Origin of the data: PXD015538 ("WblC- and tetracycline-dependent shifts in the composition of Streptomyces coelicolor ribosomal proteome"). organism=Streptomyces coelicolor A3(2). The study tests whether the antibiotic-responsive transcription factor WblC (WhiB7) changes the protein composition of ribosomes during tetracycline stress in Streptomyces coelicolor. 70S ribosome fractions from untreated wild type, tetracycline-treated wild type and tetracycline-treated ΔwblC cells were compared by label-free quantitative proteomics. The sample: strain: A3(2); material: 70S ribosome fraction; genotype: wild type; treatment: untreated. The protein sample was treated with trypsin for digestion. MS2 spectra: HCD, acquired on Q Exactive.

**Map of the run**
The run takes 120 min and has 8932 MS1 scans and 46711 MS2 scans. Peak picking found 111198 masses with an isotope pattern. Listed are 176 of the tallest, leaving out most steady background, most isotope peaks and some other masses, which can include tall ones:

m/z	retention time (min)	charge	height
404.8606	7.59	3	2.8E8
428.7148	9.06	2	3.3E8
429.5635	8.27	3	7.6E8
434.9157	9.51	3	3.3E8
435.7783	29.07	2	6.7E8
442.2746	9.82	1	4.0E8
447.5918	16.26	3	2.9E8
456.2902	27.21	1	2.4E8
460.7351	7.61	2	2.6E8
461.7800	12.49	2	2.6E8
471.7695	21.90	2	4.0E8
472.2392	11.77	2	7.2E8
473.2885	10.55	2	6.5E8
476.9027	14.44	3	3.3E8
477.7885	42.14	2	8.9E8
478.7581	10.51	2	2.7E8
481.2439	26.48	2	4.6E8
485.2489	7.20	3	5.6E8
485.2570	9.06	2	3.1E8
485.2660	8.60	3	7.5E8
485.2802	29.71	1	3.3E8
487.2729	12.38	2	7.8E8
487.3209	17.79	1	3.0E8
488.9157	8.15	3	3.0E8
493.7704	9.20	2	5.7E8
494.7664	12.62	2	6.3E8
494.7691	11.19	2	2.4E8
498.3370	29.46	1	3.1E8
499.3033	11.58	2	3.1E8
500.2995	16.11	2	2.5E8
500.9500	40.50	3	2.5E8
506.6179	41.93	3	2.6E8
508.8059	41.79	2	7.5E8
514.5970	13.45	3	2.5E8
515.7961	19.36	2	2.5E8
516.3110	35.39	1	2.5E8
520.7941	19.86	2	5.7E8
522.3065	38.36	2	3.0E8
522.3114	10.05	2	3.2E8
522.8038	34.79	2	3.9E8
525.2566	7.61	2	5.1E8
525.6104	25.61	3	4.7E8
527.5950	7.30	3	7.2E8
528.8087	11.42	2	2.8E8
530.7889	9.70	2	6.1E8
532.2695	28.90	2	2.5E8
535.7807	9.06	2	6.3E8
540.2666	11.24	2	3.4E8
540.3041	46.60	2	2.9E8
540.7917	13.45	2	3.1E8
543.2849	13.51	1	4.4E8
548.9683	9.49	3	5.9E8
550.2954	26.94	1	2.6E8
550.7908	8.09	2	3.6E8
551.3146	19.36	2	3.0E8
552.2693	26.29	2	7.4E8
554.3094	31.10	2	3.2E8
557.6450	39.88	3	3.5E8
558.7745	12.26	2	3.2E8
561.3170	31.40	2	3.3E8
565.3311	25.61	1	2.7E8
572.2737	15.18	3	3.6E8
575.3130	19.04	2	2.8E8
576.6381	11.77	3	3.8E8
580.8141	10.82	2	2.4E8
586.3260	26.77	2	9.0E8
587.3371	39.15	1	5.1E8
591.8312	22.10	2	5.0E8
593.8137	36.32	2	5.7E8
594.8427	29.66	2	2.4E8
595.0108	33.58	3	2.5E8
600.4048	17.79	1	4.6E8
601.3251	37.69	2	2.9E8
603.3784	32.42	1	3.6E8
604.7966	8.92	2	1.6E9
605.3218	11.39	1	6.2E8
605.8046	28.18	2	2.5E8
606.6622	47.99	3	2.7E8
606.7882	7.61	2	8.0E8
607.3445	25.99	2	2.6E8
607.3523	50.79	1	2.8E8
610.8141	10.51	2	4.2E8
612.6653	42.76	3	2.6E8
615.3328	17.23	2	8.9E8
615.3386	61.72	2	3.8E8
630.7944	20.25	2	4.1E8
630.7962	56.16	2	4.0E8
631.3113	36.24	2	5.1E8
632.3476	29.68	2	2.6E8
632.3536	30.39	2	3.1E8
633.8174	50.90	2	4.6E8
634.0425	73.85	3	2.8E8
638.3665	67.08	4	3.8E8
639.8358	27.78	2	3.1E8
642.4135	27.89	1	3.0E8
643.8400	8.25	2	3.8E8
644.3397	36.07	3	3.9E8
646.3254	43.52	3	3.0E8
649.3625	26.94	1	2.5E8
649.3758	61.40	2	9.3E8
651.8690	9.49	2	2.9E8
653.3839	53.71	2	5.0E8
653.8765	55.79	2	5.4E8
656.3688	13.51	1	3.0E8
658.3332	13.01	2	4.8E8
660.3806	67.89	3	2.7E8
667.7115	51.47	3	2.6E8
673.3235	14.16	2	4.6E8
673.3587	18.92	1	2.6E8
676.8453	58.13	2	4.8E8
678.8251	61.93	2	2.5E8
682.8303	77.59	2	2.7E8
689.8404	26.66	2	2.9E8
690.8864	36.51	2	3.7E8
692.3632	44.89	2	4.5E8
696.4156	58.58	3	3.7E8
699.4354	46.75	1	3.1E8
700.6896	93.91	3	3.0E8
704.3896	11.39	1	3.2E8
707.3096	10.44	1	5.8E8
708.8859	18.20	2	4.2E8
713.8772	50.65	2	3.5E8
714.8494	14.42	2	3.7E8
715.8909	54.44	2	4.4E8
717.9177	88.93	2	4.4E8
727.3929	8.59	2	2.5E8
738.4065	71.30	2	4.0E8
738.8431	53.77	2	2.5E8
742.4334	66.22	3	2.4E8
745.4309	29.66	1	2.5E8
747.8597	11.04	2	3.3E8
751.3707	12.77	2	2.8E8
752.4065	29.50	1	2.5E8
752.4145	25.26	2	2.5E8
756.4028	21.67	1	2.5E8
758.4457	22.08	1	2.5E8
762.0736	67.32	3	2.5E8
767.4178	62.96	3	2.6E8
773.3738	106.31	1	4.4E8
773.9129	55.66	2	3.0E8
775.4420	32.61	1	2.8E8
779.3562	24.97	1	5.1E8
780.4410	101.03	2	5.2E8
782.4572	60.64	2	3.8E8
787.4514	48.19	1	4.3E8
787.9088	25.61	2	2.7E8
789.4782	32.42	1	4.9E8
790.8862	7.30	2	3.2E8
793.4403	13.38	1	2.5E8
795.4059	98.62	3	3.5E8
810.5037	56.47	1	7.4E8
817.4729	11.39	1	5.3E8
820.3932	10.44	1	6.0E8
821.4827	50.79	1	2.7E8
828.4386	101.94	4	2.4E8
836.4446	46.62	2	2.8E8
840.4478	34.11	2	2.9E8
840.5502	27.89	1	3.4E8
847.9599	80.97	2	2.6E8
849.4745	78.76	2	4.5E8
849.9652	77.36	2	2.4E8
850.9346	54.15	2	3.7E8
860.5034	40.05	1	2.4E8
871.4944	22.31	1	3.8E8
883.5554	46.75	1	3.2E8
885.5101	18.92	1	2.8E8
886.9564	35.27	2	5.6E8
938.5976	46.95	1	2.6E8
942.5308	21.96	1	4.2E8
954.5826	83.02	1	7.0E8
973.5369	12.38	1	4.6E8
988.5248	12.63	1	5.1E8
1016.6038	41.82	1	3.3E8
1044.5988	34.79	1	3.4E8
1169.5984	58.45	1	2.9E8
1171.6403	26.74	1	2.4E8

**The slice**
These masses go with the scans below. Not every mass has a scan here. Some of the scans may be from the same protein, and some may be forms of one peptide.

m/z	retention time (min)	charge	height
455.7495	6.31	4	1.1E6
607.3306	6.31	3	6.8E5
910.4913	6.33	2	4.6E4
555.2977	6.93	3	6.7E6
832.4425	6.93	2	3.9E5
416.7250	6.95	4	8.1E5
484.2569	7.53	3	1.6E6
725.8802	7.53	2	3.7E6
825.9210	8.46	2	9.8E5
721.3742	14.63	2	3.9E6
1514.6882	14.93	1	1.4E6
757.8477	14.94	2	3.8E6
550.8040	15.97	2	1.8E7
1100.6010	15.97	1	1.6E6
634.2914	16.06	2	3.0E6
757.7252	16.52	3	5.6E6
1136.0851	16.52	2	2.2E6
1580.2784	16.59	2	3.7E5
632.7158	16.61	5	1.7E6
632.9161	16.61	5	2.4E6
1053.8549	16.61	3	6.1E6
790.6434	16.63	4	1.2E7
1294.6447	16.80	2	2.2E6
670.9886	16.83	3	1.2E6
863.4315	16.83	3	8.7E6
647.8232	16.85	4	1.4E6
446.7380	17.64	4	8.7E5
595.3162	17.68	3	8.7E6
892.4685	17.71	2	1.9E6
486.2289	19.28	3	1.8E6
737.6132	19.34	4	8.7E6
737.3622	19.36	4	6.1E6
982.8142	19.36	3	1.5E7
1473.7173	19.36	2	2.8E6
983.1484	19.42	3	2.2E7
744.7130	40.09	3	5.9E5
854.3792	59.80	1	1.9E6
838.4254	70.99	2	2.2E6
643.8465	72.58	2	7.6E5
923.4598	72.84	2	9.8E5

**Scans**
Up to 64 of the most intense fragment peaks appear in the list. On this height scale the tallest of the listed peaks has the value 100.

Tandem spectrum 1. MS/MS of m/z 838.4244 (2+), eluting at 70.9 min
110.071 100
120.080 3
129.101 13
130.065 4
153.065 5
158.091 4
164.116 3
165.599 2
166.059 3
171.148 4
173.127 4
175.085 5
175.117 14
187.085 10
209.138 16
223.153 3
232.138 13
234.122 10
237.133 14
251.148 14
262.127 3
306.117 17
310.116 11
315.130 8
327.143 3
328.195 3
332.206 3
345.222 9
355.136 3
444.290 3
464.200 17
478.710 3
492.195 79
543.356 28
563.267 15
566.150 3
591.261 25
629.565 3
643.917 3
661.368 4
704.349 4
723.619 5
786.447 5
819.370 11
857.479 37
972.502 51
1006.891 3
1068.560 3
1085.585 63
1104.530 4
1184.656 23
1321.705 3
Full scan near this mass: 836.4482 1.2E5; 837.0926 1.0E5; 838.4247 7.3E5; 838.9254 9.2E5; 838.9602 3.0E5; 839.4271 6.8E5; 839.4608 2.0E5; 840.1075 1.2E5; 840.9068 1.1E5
Assignments: 175.117 y1 +R, 972.502 y8, 1085.585 y9 +I, 591.261 b6, 704.349 b7 +I, 158.091 y1-NH3, 1068.560 y9-NH3, 563.267 a6, 110.071 imm(H)
Proposed peptide: (ac)-ASTSTTIRSHSSSRR (low, 60%) or something else (low, 40%)

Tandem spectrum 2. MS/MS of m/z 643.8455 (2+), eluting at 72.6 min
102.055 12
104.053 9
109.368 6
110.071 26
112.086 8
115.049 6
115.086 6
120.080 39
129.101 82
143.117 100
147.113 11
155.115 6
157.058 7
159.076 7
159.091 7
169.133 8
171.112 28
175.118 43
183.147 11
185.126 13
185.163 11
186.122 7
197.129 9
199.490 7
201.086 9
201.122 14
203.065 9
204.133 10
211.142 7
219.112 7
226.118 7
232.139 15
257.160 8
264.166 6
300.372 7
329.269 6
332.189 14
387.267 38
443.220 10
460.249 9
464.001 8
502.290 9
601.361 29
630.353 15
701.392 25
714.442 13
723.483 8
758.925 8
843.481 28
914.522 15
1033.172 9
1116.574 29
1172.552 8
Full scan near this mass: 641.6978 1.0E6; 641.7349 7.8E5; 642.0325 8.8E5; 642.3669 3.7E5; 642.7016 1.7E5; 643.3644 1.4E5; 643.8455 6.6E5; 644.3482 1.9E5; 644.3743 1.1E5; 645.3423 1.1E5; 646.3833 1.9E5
Assignments: 175.118 y1 +R, 387.267 y3 +LV, 502.290 y4 +D, 601.361 y5 +V, 714.442 y6 +L, 843.481 y7 +E, 914.522 y8 +A, 1116.574 y10 +SD, 171.112 b2 +GI, 257.160 y2-NH3, 143.117 a2, 102.055 imm(E), 112.086 imm(R-NH3)
Proposed peptide: GISDAELVDLVR (high, 99%)

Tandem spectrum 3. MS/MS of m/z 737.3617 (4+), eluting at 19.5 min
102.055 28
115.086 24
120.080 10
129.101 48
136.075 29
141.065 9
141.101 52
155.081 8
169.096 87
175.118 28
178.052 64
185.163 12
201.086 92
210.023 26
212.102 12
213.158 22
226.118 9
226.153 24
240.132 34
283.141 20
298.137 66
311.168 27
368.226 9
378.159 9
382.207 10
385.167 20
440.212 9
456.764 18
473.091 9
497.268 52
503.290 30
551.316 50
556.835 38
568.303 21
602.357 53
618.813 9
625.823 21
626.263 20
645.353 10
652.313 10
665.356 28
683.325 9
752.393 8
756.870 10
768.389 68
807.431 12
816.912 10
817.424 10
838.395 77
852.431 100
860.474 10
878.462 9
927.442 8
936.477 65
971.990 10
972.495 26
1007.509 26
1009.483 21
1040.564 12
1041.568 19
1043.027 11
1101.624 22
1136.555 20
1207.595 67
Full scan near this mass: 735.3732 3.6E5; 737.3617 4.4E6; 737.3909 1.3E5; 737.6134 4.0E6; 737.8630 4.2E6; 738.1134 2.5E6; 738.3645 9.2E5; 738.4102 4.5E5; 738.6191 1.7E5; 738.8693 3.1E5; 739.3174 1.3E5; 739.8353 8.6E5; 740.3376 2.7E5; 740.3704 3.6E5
Assignments: 226.153 b2 +KP, 768.389 b7, 936.477 b9 +PA, 1007.509 b10 +A, 1136.555 b11 +E, 1207.595 b12 +A, 752.393 b15²⁺ +PKA, 816.912 b16²⁺ +E, 852.431 b17²⁺ +A, 971.990 b20²⁺ +PAA, 1043.027 b22²⁺ +AA, 201.086 y2-H2O, 169.096 b3-NH3²⁺, 240.132 int. APA, 298.137 int. EAP, 311.168 int. APAA, 368.226 int. APKA, 382.207 int. PAAAA, 385.167 int. PAES, 497.268 int. PKAEA, 102.055 imm(E)
Proposed peptide: KPQQQSAPAAEAPKAEAPAAAAPAESTGTEA (fairly high, 90%)

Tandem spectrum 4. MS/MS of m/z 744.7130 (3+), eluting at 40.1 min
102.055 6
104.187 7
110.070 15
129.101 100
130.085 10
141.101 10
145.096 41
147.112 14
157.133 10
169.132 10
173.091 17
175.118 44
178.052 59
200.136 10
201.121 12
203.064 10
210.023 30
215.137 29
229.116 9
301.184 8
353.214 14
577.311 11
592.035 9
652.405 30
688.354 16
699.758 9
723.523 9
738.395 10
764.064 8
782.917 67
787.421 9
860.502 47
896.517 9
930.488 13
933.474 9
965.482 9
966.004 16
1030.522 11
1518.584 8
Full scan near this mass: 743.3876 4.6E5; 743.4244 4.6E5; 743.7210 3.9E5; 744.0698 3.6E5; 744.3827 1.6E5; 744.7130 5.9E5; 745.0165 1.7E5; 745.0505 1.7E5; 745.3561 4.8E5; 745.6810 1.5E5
Assignments: 175.118 y1 +R, 652.405 y6, 930.488 y18²⁺, 966.004 y19²⁺ +A, 1030.522 y20²⁺ +E, 173.091 b2 +TA, 145.096 a2, 577.311 int. PRPEP, 102.055 imm(E)
Proposed peptide: TAEASQ(deam)TGPRPEPAADGLPPLR (low, 50%) or something else (low, 50%)

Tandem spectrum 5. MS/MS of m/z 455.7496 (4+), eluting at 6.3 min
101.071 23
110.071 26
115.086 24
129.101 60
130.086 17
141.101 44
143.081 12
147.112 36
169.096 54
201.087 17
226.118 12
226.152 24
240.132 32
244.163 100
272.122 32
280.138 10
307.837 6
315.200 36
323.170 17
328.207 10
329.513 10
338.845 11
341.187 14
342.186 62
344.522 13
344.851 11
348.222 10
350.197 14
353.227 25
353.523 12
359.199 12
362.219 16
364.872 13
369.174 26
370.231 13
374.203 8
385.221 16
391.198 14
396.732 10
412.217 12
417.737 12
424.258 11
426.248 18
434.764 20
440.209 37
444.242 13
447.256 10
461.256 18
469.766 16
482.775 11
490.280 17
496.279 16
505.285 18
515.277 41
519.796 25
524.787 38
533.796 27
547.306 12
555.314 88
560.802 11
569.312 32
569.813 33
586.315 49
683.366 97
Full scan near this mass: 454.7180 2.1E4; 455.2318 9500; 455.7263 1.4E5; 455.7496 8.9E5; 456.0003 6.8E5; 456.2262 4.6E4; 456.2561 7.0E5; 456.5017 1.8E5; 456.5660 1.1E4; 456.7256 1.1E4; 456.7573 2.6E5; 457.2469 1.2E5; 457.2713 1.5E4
Assignments: 147.112 y1 +K, 244.163 y2 +P, 315.200 y3 +A, 444.242 y4 +E, 515.277 y5 +A, 586.315 y6 +A, 683.366 y7 +P, 342.186 y7²⁺, 370.231 b3 +RGR, 362.219 b6²⁺ +KPQ, 426.248 b7²⁺ +Q, 490.280 b8²⁺ +Q, 533.796 b9²⁺ +S, 569.312 b10²⁺ +A, 129.101 y1-H2O, 130.086 y1-NH3, 226.152 y2-H2O, 412.217 y9-H2O²⁺, 417.737 b7-NH3²⁺, 524.787 b9-H2O²⁺, 560.802 b10-NH3²⁺, 115.086 int. AA-CO, 141.101 int. AP-CO, 143.081 int. AA, 169.096 int. AP, 201.087 int. AE, 226.118 int. PQ, 240.132 int. APA, 272.122 int. AAE, 369.174 int. PAAE, 440.209 int. PAAEA, 101.071 imm(Q), 569.813 b10²⁺ isotope
Proposed peptide: RGRKPQQQSAPAAEAPK (high, 99%)

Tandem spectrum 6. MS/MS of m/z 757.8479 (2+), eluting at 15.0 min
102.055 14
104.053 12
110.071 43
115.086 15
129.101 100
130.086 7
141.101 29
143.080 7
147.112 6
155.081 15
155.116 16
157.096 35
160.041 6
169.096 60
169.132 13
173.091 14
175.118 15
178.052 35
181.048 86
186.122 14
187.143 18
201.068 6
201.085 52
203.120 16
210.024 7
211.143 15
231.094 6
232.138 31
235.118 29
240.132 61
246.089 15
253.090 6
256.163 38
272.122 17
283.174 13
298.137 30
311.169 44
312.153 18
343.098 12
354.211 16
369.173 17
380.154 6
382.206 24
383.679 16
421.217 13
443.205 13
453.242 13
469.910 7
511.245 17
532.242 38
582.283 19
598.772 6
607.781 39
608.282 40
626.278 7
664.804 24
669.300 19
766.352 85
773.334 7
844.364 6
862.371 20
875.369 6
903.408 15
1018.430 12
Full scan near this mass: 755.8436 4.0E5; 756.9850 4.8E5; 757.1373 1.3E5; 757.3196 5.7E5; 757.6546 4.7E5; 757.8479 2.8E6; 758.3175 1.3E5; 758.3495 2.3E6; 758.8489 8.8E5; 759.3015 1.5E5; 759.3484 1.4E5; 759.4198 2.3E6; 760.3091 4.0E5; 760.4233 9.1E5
Assignments: 862.371 y9, 201.085 b2 +AE, 272.122 b3 +A, 369.173 b4 +P, 511.245 b6 +AA, 582.283 b7 +A, 844.364 y9-H2O, 173.091 a2, 102.055 imm(E)
Proposed peptide: AEAPAAAAPAESTGTEA (fairly high, 90%)

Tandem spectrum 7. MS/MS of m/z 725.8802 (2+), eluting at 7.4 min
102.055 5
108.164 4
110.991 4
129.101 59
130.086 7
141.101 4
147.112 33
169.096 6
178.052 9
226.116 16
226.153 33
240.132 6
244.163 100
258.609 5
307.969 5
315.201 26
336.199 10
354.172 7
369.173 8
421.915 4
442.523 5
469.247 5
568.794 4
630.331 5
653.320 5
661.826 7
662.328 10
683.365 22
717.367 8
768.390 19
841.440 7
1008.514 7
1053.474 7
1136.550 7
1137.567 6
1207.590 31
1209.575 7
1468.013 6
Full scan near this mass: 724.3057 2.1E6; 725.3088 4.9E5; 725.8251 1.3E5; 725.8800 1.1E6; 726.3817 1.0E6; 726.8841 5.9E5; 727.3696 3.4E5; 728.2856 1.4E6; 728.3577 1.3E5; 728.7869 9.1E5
Compared with scan 5, the neutral mass is about 369.22 Da lighter. Recurring here: scan 5's y1, y2, y3 and y7.
Assignments: 147.112 y1 +K, 244.163 y2 +P, 315.201 y3 +A, 683.365 y7, 841.440 y9 +SA, 661.826 y13²⁺, 226.153 b2 +KP, 768.390 b7, 1136.550 b11, 568.794 b11²⁺, 1207.590 b12 +A, 129.101 y1-H2O, 130.086 y1-NH3, 653.320 y13-NH3²⁺, 336.199 b3-H2O, 717.367 p-NH3²⁺, 141.101 int. AP-CO, 169.096 int. AP, 226.116 int. PQ, 240.132 int. APA, 354.172 int. PQQ, 369.173 int. PAAE, 102.055 imm(E), 662.328 y13²⁺ isotope
Proposed peptide: KPQQQSAPAAEAPK (high, 99%)

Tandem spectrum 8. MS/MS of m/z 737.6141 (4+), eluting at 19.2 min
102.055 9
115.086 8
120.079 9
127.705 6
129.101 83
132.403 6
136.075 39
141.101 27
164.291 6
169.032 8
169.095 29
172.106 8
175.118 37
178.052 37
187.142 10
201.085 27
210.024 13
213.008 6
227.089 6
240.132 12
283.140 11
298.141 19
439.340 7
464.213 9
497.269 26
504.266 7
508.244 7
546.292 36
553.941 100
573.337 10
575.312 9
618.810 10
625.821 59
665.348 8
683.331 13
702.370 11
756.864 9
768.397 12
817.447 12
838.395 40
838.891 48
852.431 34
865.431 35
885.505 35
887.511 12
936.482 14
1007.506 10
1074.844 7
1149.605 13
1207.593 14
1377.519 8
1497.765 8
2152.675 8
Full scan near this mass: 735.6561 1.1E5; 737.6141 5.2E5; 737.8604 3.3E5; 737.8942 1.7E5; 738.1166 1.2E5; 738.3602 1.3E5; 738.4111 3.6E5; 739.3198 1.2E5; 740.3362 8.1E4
Assignments: 768.397 b7, 865.431 b8 +P, 936.482 b9 +A, 504.266 b10²⁺ +A, 1207.593 b12 +EA, 852.431 b17²⁺, 1007.506 b21²⁺, 201.085 y2-H2O, 169.095 b3-NH3²⁺, 102.055 imm(E)
Proposed peptide: KPQQQSAPAAEAPKAEAPAAAAPAESTGTEA isolated at M+1 (low, 60%) or something else (low, 40%)

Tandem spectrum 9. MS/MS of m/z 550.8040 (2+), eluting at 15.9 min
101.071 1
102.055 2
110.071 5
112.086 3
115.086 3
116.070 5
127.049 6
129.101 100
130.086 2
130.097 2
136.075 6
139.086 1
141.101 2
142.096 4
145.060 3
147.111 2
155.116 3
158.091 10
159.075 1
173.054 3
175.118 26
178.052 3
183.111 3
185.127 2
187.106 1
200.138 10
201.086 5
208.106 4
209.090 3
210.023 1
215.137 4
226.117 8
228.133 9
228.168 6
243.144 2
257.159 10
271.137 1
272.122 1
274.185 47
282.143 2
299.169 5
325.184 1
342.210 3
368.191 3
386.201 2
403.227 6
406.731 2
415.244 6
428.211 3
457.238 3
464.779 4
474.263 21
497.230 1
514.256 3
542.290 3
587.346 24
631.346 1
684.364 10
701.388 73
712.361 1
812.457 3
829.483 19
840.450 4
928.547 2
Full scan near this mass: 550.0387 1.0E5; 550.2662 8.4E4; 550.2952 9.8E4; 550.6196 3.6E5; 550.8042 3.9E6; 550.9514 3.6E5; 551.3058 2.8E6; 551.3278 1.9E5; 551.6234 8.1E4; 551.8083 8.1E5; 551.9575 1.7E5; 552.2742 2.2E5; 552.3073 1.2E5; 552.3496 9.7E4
Assignments: 175.118 y1 +R, 274.185 y2 +V, 403.227 y3 +E, 474.263 y4 +A, 587.346 y5 +I, 701.388 y6 +N, 829.483 y7 +K, 415.244 y7²⁺, 928.547 y8 +V, 464.779 y8²⁺, 173.054 b2 +GD, 272.122 b3 +V, 514.256 b5 +KN, 158.091 y1-NH3, 257.159 y2-NH3, 386.201 y3-NH3, 457.238 y4-NH3, 684.364 y6-NH3, 812.457 y7-NH3, 406.731 y7-NH3²⁺, 497.230 b5-NH3, 145.060 a2, 542.290 p-NH3²⁺, 185.127 int. IA, 200.138 int. NI-CO, 201.086 int. AE, 228.133 int. NI, 228.168 int. VK, 243.144 int. KN, 299.169 int. NIA, 342.210 int. VKN, 428.211 int. NIAE, 102.055 imm(E), 112.086 imm(R-NH3)
Proposed peptide: GDVKNIAEVR (high, 99%)

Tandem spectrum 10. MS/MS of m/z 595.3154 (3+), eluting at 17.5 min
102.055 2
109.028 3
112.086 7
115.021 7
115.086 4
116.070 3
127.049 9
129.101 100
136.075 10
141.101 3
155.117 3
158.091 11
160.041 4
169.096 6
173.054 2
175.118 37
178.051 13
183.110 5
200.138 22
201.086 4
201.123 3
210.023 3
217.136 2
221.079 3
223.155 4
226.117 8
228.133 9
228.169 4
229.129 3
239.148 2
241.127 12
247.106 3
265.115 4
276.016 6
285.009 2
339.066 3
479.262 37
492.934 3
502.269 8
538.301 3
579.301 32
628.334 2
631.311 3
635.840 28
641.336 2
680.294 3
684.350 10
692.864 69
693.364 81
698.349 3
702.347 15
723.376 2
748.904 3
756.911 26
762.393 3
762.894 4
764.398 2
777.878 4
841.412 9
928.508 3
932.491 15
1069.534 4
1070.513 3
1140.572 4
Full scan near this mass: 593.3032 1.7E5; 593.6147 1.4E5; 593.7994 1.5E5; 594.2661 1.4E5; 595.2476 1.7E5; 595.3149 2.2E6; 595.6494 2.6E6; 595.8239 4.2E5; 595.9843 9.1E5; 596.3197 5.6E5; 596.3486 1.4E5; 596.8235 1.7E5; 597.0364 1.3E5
Relative to scan 9, this peptide measures about 683.33 Da heavier. Shared peaks include scan 9's b2 and y1. Moved by the same mass, divided by the ion's charge: that scan's y7²⁺ to 756.911 (y14²⁺ here).
Assignments: 175.118 y1 +R, 502.269 y5, 631.311 y6 +E, 702.347 y7 +A, 479.262 y9²⁺ +VR, 579.301 y11²⁺ +AE, 635.840 y12²⁺ +I, 692.864 y13²⁺ +N, 756.911 y14²⁺ +K, 173.054 b2 +GD, 158.091 y1-NH3, 229.129 y2-NH3, 1069.534 y10-NH3, 1140.572 y11-NH3, 200.138 int. NI-CO, 201.086 int. AE, 228.133 int. NI, 228.169 int. VK, 102.055 imm(E), 112.086 imm(R-NH3), 693.364 y13²⁺ isotope
Proposed peptide: GDVKNIAEVRAENAAAR (high, 99%)

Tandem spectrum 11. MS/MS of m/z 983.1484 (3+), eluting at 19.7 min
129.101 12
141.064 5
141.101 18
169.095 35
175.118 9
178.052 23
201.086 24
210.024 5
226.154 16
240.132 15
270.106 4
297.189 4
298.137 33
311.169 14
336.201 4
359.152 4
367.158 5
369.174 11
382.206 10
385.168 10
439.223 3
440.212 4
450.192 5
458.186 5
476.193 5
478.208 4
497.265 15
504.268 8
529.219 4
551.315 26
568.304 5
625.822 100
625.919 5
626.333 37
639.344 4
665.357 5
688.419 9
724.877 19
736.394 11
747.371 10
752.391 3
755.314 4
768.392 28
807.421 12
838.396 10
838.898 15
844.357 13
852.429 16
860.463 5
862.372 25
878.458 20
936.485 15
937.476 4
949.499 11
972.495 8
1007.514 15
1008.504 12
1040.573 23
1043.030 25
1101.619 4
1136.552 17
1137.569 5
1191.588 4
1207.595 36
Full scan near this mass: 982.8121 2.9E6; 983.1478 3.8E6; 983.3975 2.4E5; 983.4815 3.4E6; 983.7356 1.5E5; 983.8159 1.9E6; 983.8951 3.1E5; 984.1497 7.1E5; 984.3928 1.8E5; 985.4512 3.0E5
Assignments: 478.208 y5, 862.372 y9, 226.154 b2 +KP, 768.392 b7, 936.485 b9 +PA, 1007.514 b10 +A, 504.268 b10²⁺, 1136.552 b11 +E, 1207.595 b12 +A, 752.391 b15²⁺ +PKA, 852.429 b17²⁺ +EA, 1043.030 b22²⁺, 1191.588 b25²⁺ +PAE, 201.086 y2-H2O, 359.152 y4-H2O, 844.357 y9-H2O, 336.201 b3-H2O, 169.095 b3-NH3²⁺, 240.132 int. APA, 297.189 int. APK, 298.137 int. EAP, 311.169 int. APAA, 369.174 int. PAAE, 382.206 int. PAAAA, 385.168 int. PAES, 440.212 int. PAAEA, 497.265 int. PKAEA
Proposed peptide: KPQQQSAPAAEAPKAEAPAAAAPAESTGTEA isolated at M+1 (fairly high, 90%)

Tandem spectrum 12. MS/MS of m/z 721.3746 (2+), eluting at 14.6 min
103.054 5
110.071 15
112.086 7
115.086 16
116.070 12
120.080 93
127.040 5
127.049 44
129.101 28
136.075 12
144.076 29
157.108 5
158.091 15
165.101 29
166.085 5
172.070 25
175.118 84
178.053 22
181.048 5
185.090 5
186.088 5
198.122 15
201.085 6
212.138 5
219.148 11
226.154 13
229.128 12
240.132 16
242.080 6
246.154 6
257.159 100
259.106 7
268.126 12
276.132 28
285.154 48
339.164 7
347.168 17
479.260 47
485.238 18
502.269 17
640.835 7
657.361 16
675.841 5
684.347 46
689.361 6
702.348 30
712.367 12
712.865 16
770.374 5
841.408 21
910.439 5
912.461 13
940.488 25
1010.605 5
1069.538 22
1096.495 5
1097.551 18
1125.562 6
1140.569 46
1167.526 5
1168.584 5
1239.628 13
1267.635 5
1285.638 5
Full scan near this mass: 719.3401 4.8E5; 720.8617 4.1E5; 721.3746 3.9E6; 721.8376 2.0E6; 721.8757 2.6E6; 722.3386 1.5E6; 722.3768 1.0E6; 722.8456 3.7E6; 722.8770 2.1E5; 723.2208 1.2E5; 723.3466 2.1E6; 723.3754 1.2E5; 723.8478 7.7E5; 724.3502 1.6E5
Relative to scan 10, this peptide measures about 342.19 Da lighter. The peaks in common include scan 10's y1, y5, y7 and y9²⁺.
Assignments: 175.118 y1 +R, 246.154 y2 +A, 502.269 y5 +NAA, 702.348 y7 +AE, 479.260 y9²⁺ +VR, 172.070 b1 +(cam)-N, 285.154 b2 +I, 485.238 b4 +AE, 940.488 b8, 1125.562 b10 +NA, 1267.635 b12 +AA, 157.108 y1-H2O, 158.091 y1-NH3, 229.128 y2-NH3, 1069.538 y10-NH3, 1140.569 y11-NH3, 268.126 b2-NH3, 339.164 b3-NH3, 144.076 a1, 257.159 a2, 1239.628 a12, 712.367 p-H2O²⁺, 712.865 p-NH3²⁺, 186.088 int. NA, 201.085 int. AE, 112.086 imm(R-NH3)
Proposed peptide: (cam)-NIAEVRAENAAAR (fairly high, 85%) or something else (very low, 15%)

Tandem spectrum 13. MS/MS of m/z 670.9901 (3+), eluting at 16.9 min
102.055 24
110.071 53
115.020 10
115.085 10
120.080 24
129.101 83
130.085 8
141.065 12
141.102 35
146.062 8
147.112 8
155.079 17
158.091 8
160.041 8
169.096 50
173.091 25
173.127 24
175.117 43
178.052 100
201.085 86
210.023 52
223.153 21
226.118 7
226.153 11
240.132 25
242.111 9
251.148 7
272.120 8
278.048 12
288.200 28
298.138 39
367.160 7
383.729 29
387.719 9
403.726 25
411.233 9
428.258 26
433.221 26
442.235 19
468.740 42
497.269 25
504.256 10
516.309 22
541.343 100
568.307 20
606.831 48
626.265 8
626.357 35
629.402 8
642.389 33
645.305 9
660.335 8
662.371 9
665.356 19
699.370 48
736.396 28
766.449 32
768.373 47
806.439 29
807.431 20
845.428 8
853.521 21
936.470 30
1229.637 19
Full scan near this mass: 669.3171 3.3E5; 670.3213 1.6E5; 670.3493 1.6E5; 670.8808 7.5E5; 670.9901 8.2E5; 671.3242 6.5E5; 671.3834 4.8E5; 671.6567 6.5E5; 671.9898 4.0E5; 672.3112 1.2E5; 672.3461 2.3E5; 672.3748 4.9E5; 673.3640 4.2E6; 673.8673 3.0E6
Relative to scan 3, this peptide measures about 935.47 Da lighter. Moved by the same mass, divided by the ion's charge: that scan's b11 to 201.085 (b2 here), b12 to 272.120 (b3 here), b20²⁺ to 504.256 (b11²⁺ here).
Assignments: 201.085 b2 +AE, 272.120 b3 +A, 497.269 b5 +PK, 568.307 b6 +A, 768.373 b8 +EA, 433.221 b9²⁺ +P, 936.470 b10 +A, 468.740 b10²⁺, 504.256 b11²⁺ +A, 240.132 b5-H2O²⁺, 173.091 a2, 102.055 imm(E)
Proposed peptide: AEAPKAEAPAAAAPAESTGTEA (medium, 80%) or something else (very low, 20%)

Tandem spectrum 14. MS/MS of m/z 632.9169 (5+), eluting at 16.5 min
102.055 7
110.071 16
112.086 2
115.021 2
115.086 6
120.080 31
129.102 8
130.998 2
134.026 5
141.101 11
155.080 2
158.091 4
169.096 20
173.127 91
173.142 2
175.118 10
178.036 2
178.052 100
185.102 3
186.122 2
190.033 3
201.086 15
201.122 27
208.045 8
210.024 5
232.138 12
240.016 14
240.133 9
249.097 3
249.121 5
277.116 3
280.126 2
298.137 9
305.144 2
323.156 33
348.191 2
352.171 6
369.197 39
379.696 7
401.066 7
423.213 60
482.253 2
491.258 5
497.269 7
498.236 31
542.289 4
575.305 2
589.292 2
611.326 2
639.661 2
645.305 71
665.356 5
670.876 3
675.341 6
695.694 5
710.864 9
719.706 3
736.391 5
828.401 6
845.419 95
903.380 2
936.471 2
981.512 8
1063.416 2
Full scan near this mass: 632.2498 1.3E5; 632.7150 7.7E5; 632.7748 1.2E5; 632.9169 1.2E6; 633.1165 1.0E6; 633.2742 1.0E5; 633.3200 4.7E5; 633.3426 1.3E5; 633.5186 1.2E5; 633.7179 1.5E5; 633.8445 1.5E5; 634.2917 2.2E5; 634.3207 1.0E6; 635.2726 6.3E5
Assignments: 348.191 b6²⁺, 981.512 b9 +QSA, 491.258 b9²⁺, 575.305 b11²⁺ +PA, 675.341 b13²⁺ +AE, 710.864 b14²⁺ +A, 639.661 b19³⁺, 695.694 b21³⁺ +PA, 201.086 y2-H2O, 482.253 b9-H2O²⁺, 102.055 imm(E), 112.086 imm(R-NH3)
Proposed peptide: GRKPQQQSAPAAEAPKAEAPAAAAPAESTGTEA isolated at M+1 (low, 60%) or something else (low, 40%)

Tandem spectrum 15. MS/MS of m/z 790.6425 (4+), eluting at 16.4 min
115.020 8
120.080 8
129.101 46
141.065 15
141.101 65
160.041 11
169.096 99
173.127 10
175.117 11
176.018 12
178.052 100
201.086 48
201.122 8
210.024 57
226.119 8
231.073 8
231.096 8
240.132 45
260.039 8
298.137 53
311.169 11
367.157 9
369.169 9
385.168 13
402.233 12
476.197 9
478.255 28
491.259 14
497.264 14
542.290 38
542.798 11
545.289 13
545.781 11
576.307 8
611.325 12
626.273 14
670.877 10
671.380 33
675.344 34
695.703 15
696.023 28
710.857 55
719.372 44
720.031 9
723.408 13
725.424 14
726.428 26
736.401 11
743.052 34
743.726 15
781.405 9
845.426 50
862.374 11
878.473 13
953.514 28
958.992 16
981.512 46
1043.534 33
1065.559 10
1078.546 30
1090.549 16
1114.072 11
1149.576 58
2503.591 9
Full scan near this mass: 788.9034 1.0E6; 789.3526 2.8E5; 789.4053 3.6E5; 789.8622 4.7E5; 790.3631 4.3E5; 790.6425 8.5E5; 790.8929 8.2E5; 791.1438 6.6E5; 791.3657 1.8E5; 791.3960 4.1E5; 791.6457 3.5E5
Relative to scan 3, this peptide measures about 213.12 Da heavier. Shifted by that mass, divided by the ion's charge: that scan's b7 to 981.512 (b9 here), b17²⁺ to 958.992 (b19²⁺ here), b20²⁺ to 1078.546 (b22²⁺ here).
Assignments: 862.374 y9, 981.512 b9, 491.259 b9²⁺, 675.344 b13²⁺, 710.857 b14²⁺ +A, 958.992 b19²⁺, 1078.546 b22²⁺ +PAA, 719.372 b22³⁺, 1114.072 b23²⁺ +A, 743.052 b23³⁺, 201.086 y2-H2O, 953.514 a9, 240.132 int. APA, 298.137 int. EAP, 311.169 int. APAA, 385.168 int. PAES, 497.264 int. PKAEA
Proposed peptide: GRKPQQQSAPAAEAPKAEAPAAAAPAESTGTEA (fairly high, 90%)

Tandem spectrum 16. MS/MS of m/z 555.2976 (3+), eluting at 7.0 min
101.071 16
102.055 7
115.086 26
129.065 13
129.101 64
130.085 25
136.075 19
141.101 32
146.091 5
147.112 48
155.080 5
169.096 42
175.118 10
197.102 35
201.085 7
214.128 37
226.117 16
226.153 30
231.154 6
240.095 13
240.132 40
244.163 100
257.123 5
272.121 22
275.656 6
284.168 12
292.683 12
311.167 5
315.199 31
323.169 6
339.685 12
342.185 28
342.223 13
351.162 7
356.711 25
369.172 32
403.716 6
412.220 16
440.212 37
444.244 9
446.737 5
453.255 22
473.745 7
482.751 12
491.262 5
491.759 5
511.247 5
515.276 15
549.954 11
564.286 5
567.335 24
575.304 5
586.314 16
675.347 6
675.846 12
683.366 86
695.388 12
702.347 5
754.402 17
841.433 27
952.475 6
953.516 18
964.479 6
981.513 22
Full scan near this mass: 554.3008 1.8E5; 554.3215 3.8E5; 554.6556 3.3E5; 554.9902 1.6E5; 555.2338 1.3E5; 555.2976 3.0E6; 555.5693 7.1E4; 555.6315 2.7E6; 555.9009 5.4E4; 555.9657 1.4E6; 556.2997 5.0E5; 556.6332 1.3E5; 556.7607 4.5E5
Compared with scan 5, this peptide measures about 156.10 Da lighter. Recurring here: that scan's y1, y2, y3, y4, y5, y6, y7 and y7²⁺. Moved by the same mass, divided by the ion's charge: that scan's b3 to 214.128 (b2 here), b6²⁺ to 284.168 (b5²⁺ here), b10²⁺ to 491.262 (b9²⁺ here).
Assignments: 147.112 y1 +K, 244.163 y2 +P, 315.199 y3 +A, 444.244 y4 +E, 515.276 y5 +A, 586.314 y6 +A, 683.366 y7 +P, 342.185 y7²⁺, 754.402 y8 +A, 841.433 y9 +S, 214.128 b2 +GR, 342.223 b3 +K, 567.335 b5 +PQ, 284.168 b5²⁺, 695.388 b6 +Q, 981.513 b9 +QSA, 491.262 b9²⁺, 575.304 b11²⁺ +PA, 675.347 b13²⁺ +AE, 129.101 y1-H2O, 130.085 y1-NH3, 226.153 y2-H2O, 412.220 y9-H2O²⁺, 952.475 y10-NH3, 197.102 b2-NH3, 275.656 b5-NH3²⁺, 339.685 b6-NH3²⁺, 403.716 b7-NH3²⁺, 446.737 b8-H2O²⁺, 964.479 b9-NH3, 482.751 b9-NH3²⁺, 702.347 b14-NH3²⁺, 953.516 a9, 141.101 int. AP-CO, 169.096 int. AP, 201.085 int. AE, 226.117 int. PQ, 240.132 int. APA, 257.123 int. QQ, 272.121 int. AAE, 311.167 int. APAA, 369.172 int. PAAE, 440.212 int. PAAEA, 101.071 imm(Q), 102.055 imm(E), 491.759 b9²⁺ isotope
Proposed peptide: GRKPQQQSAPAAEAPK (high, 99%)

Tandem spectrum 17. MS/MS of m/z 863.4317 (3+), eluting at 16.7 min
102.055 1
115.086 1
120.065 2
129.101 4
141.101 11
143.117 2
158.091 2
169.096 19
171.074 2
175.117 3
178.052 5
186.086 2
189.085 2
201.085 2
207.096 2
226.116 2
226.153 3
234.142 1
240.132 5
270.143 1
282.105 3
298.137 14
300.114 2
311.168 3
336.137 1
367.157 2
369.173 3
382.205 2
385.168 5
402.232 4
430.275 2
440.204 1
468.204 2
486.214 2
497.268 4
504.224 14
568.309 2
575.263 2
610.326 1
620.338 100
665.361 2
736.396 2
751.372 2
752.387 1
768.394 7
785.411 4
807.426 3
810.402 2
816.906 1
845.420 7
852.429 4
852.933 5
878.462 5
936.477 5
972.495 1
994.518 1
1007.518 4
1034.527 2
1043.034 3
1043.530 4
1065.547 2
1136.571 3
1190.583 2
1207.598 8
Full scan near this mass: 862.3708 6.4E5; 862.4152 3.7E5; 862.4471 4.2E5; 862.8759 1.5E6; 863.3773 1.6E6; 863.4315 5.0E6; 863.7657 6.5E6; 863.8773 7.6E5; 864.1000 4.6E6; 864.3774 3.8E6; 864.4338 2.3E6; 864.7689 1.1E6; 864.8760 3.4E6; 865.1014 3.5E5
Compared with scan 3, the neutral mass is about 358.14 Da lighter. Shared peaks include scan 3's b9, b10, b11, b12, b15²⁺, b16²⁺, b17²⁺ and b22²⁺.
Assignments: 120.065 y1 +T, 207.096 y2 +S, 336.137 y3 +E, 504.224 y5 +PA, 575.263 y6 +A, 226.153 b2 +KP, 610.326 b5 +QQQ, 768.394 b7 +SA, 936.477 b9 +PA, 1007.518 b10 +A, 1136.571 b11 +E, 1207.598 b12 +A, 752.387 b15²⁺ +PKA, 816.906 b16²⁺ +E, 852.429 b17²⁺ +A, 1043.034 b22²⁺, 102.055 y1-H2O, 189.085 y2-H2O, 486.214 y5-H2O, 169.096 b3-NH3²⁺, 751.372 b7-NH3, 1190.583 b12-NH3, 1034.527 b22-NH3²⁺, 240.132 int. APA, 298.137 int. EAP, 311.168 int. APAA, 369.173 int. PAAE, 382.205 int. PAAAA, 385.168 int. PAES, 497.268 int. PKAEA, 852.933 b17²⁺ isotope, 1043.530 b22²⁺ isotope
Proposed peptide: KPQQQSAPAAEAPKAEAPAAAAPAEST (high, 99%)

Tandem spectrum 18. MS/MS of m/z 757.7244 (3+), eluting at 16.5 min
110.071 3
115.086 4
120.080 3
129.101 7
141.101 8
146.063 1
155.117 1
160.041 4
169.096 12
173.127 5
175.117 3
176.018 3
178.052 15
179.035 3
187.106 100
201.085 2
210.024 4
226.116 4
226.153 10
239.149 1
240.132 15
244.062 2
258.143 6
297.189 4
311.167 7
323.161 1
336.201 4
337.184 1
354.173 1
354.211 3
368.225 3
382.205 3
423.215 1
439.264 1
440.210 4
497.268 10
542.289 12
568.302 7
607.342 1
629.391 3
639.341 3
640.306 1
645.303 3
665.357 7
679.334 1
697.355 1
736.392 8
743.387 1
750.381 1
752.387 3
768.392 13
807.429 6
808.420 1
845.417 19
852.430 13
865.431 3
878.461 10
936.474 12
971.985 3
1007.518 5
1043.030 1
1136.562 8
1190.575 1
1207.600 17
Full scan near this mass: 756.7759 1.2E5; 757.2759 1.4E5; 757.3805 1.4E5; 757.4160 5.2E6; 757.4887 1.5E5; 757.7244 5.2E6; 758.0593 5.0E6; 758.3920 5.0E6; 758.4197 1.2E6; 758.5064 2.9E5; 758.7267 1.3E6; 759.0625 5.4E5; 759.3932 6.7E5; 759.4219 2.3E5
Against scan 17, this peptide measures about 317.12 Da lighter. Shared peaks include that scan's b7, b9, b10, b11, b12, b15²⁺, b17²⁺ and b22²⁺. Shifted by that mass: that scan's y5 to 187.106 (y2 here), y6 to 258.143 (y3 here).
Assignments: 187.106 y2 +PA, 258.143 y3 +A, 568.302 y7, 639.341 y8 +A, 226.153 b2 +KP, 354.211 b3 +Q, 697.355 b6 +QQS, 768.392 b7 +A, 936.474 b9 +PA, 1007.518 b10 +A, 1136.562 b11 +E, 1207.600 b12 +A, 752.387 b15²⁺ +PKA, 852.430 b17²⁺ +EA, 971.985 b20²⁺ +PAA, 1043.030 b22²⁺ +AA, 240.132 y3-H2O, 311.167 y4-H2O, 336.201 b3-H2O, 337.184 b3-NH3, 169.096 b3-NH3²⁺, 750.381 b7-H2O, 1190.575 b12-NH3, 743.387 b15-H2O²⁺, 201.085 int. AE, 226.116 int. PQ, 297.189 int. APK, 354.173 int. PQQ, 368.225 int. APKA, 382.205 int. PAAAA, 440.210 int. PAAEA, 497.268 int. PKAEA
Proposed peptide: KPQQQSAPAAEAPKAEAPAAAAPA (high, 99%)

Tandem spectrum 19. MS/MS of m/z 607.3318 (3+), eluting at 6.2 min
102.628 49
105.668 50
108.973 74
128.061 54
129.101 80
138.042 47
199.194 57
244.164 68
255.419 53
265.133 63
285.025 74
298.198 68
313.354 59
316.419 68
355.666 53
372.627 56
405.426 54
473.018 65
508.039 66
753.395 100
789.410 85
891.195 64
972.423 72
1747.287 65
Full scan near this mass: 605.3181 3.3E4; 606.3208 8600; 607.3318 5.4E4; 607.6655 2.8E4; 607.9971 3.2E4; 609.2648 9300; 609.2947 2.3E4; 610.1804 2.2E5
Assignments: 244.164 y2 +PK, 298.198 b5²⁺, 753.395 b14²⁺, 129.101 y1-H2O
Proposed peptide: RGRKPQQQSAPAAEAPK (low, 60%) or something else (low, 40%)

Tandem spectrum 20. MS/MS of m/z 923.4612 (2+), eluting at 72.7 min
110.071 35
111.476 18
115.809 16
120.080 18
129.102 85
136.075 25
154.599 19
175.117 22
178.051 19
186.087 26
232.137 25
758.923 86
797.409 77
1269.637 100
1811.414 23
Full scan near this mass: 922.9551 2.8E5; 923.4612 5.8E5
Assignments: 175.117 y1 +R, 232.137 y2 +G, 797.409 y7, 1269.637 y11, 186.087 b2 +AN, 120.080 imm(F)
Proposed peptide: ANFTAAPVEFPELPEGR isolated at M+1 (fairly high, 90%)

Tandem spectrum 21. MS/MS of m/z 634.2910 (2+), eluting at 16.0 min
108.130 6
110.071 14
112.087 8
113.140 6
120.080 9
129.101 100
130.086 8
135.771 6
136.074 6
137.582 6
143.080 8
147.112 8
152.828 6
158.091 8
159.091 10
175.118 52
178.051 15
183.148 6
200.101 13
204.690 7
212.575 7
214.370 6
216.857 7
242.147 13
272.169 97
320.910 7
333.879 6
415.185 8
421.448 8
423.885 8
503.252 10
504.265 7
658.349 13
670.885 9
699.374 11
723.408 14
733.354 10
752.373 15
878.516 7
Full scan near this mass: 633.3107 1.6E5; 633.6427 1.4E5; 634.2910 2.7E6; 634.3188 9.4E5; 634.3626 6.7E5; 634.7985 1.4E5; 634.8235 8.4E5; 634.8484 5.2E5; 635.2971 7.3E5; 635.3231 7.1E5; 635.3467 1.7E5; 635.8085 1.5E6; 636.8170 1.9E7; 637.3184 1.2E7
Assignments: no assignments
Proposed peptide: unknown

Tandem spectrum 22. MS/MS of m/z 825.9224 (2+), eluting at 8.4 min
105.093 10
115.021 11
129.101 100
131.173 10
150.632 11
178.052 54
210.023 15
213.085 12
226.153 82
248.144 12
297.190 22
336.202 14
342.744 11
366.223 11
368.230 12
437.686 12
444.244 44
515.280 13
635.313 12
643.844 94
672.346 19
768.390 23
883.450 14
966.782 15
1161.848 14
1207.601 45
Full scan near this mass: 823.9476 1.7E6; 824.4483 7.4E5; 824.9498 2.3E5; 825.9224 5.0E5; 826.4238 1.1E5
Compared with scan 7, the neutral mass is about 200.08 Da heavier. Recurring here: scan 7's b2, b7 and b12. Shifted by that mass: scan 7's y2 to 444.244 (y4 here), y3 to 515.280 (y5 here), y7 to 883.450 (y9 here).
Assignments: 444.244 y4, 515.280 y5 +A, 883.450 y9, 226.153 b2 +KP, 768.390 b7, 1207.601 b12, 336.202 b3-H2O, 297.190 int. APK, 368.230 int. APKA
Proposed peptide: KPQQQSAPAAEAPKAE (fairly high, 90%)

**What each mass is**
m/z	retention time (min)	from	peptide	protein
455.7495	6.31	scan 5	RGRKPQQQSAPAAEAPK	rpsC
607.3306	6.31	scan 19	RGRKPQQQSAPAAEAPK (uncertain)	rpsC, if the peptide is right
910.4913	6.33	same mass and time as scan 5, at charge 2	RGRKPQQQSAPAAEAPK	rpsC
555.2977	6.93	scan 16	GRKPQQQSAPAAEAPK	rpsC
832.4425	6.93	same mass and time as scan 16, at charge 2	GRKPQQQSAPAAEAPK	rpsC
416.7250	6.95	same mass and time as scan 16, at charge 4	GRKPQQQSAPAAEAPK	rpsC
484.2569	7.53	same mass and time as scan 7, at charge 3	KPQQQSAPAAEAPK	rpsC
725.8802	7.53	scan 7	KPQQQSAPAAEAPK	rpsC
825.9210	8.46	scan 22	KPQQQSAPAAEAPKAE	rpsC
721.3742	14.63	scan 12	(cam)-NIAEVRAENAAAR	rpsC
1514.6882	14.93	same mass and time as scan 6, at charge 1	AEAPAAAAPAESTGTEA	rpsC
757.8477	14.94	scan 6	AEAPAAAAPAESTGTEA	rpsC
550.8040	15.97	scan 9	GDVKNIAEVR	rpsC
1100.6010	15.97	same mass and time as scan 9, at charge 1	GDVKNIAEVR	rpsC
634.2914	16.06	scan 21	no label	-
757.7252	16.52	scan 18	KPQQQSAPAAEAPKAEAPAAAAPA	rpsC
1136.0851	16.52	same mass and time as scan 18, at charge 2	KPQQQSAPAAEAPKAEAPAAAAPA	rpsC
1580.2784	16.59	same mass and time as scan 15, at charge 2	GRKPQQQSAPAAEAPKAEAPAAAAPAESTGTEA	rpsC
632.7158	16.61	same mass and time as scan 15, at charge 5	GRKPQQQSAPAAEAPKAEAPAAAAPAESTGTEA	rpsC
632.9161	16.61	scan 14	GRKPQQQSAPAAEAPKAEAPAAAAPAESTGTEA isolated at M+1 (uncertain)	rpsC, if the peptide is right
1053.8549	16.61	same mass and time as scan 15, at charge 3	GRKPQQQSAPAAEAPKAEAPAAAAPAESTGTEA	rpsC
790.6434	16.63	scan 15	GRKPQQQSAPAAEAPKAEAPAAAAPAESTGTEA	rpsC
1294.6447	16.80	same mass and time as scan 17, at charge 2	KPQQQSAPAAEAPKAEAPAAAAPAEST	rpsC
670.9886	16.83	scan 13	AEAPKAEAPAAAAPAESTGTEA (uncertain)	rpsC, if the peptide is right
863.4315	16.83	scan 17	KPQQQSAPAAEAPKAEAPAAAAPAEST	rpsC
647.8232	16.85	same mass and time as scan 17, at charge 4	KPQQQSAPAAEAPKAEAPAAAAPAEST	rpsC
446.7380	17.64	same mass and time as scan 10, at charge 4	GDVKNIAEVRAENAAAR	rpsC
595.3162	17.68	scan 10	GDVKNIAEVRAENAAAR	rpsC
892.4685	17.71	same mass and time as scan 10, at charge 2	GDVKNIAEVRAENAAAR	rpsC
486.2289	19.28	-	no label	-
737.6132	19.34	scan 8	KPQQQSAPAAEAPKAEAPAAAAPAESTGTEA isolated at M+1 (uncertain)	rpsC, if the peptide is right
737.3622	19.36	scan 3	KPQQQSAPAAEAPKAEAPAAAAPAESTGTEA	rpsC
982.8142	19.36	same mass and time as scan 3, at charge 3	KPQQQSAPAAEAPKAEAPAAAAPAESTGTEA	rpsC
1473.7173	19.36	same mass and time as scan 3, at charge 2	KPQQQSAPAAEAPKAEAPAAAAPAESTGTEA	rpsC
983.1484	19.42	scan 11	KPQQQSAPAAEAPKAEAPAAAAPAESTGTEA isolated at M+1	rpsC
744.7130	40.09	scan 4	TAEASQ(deam)TGPRPEPAADGLPPLR (only a guess)	Glycosyl transferase (Q9KXK2), if the peptide is right
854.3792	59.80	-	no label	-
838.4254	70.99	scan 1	(ac)-ASTSTTIRSHSSSRR (uncertain)	KRT6A of Homo sapiens (or a close relative), a contaminant, if the peptide is right
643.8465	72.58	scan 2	GISDAELVDLVR	Glycosyl transferase (Q9KXK2)
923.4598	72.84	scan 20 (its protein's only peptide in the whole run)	ANFTAAPVEFPELPEGR isolated at M+1	Formate dehydrogenase (Q9S2J9) (rests on one peptide)

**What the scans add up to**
- Scans 3, 5, 6, 7, 9, 10, 11, 12, 15, 16, 17, 18 and 22: 12 peptides of Small ribosomal subunit protein uS3 (rpsC, Q9L0D4). These scans cover residues 204-220 and 244-277 of its 277 residues. Scans 8, 13, 14 and 19 may belong here too.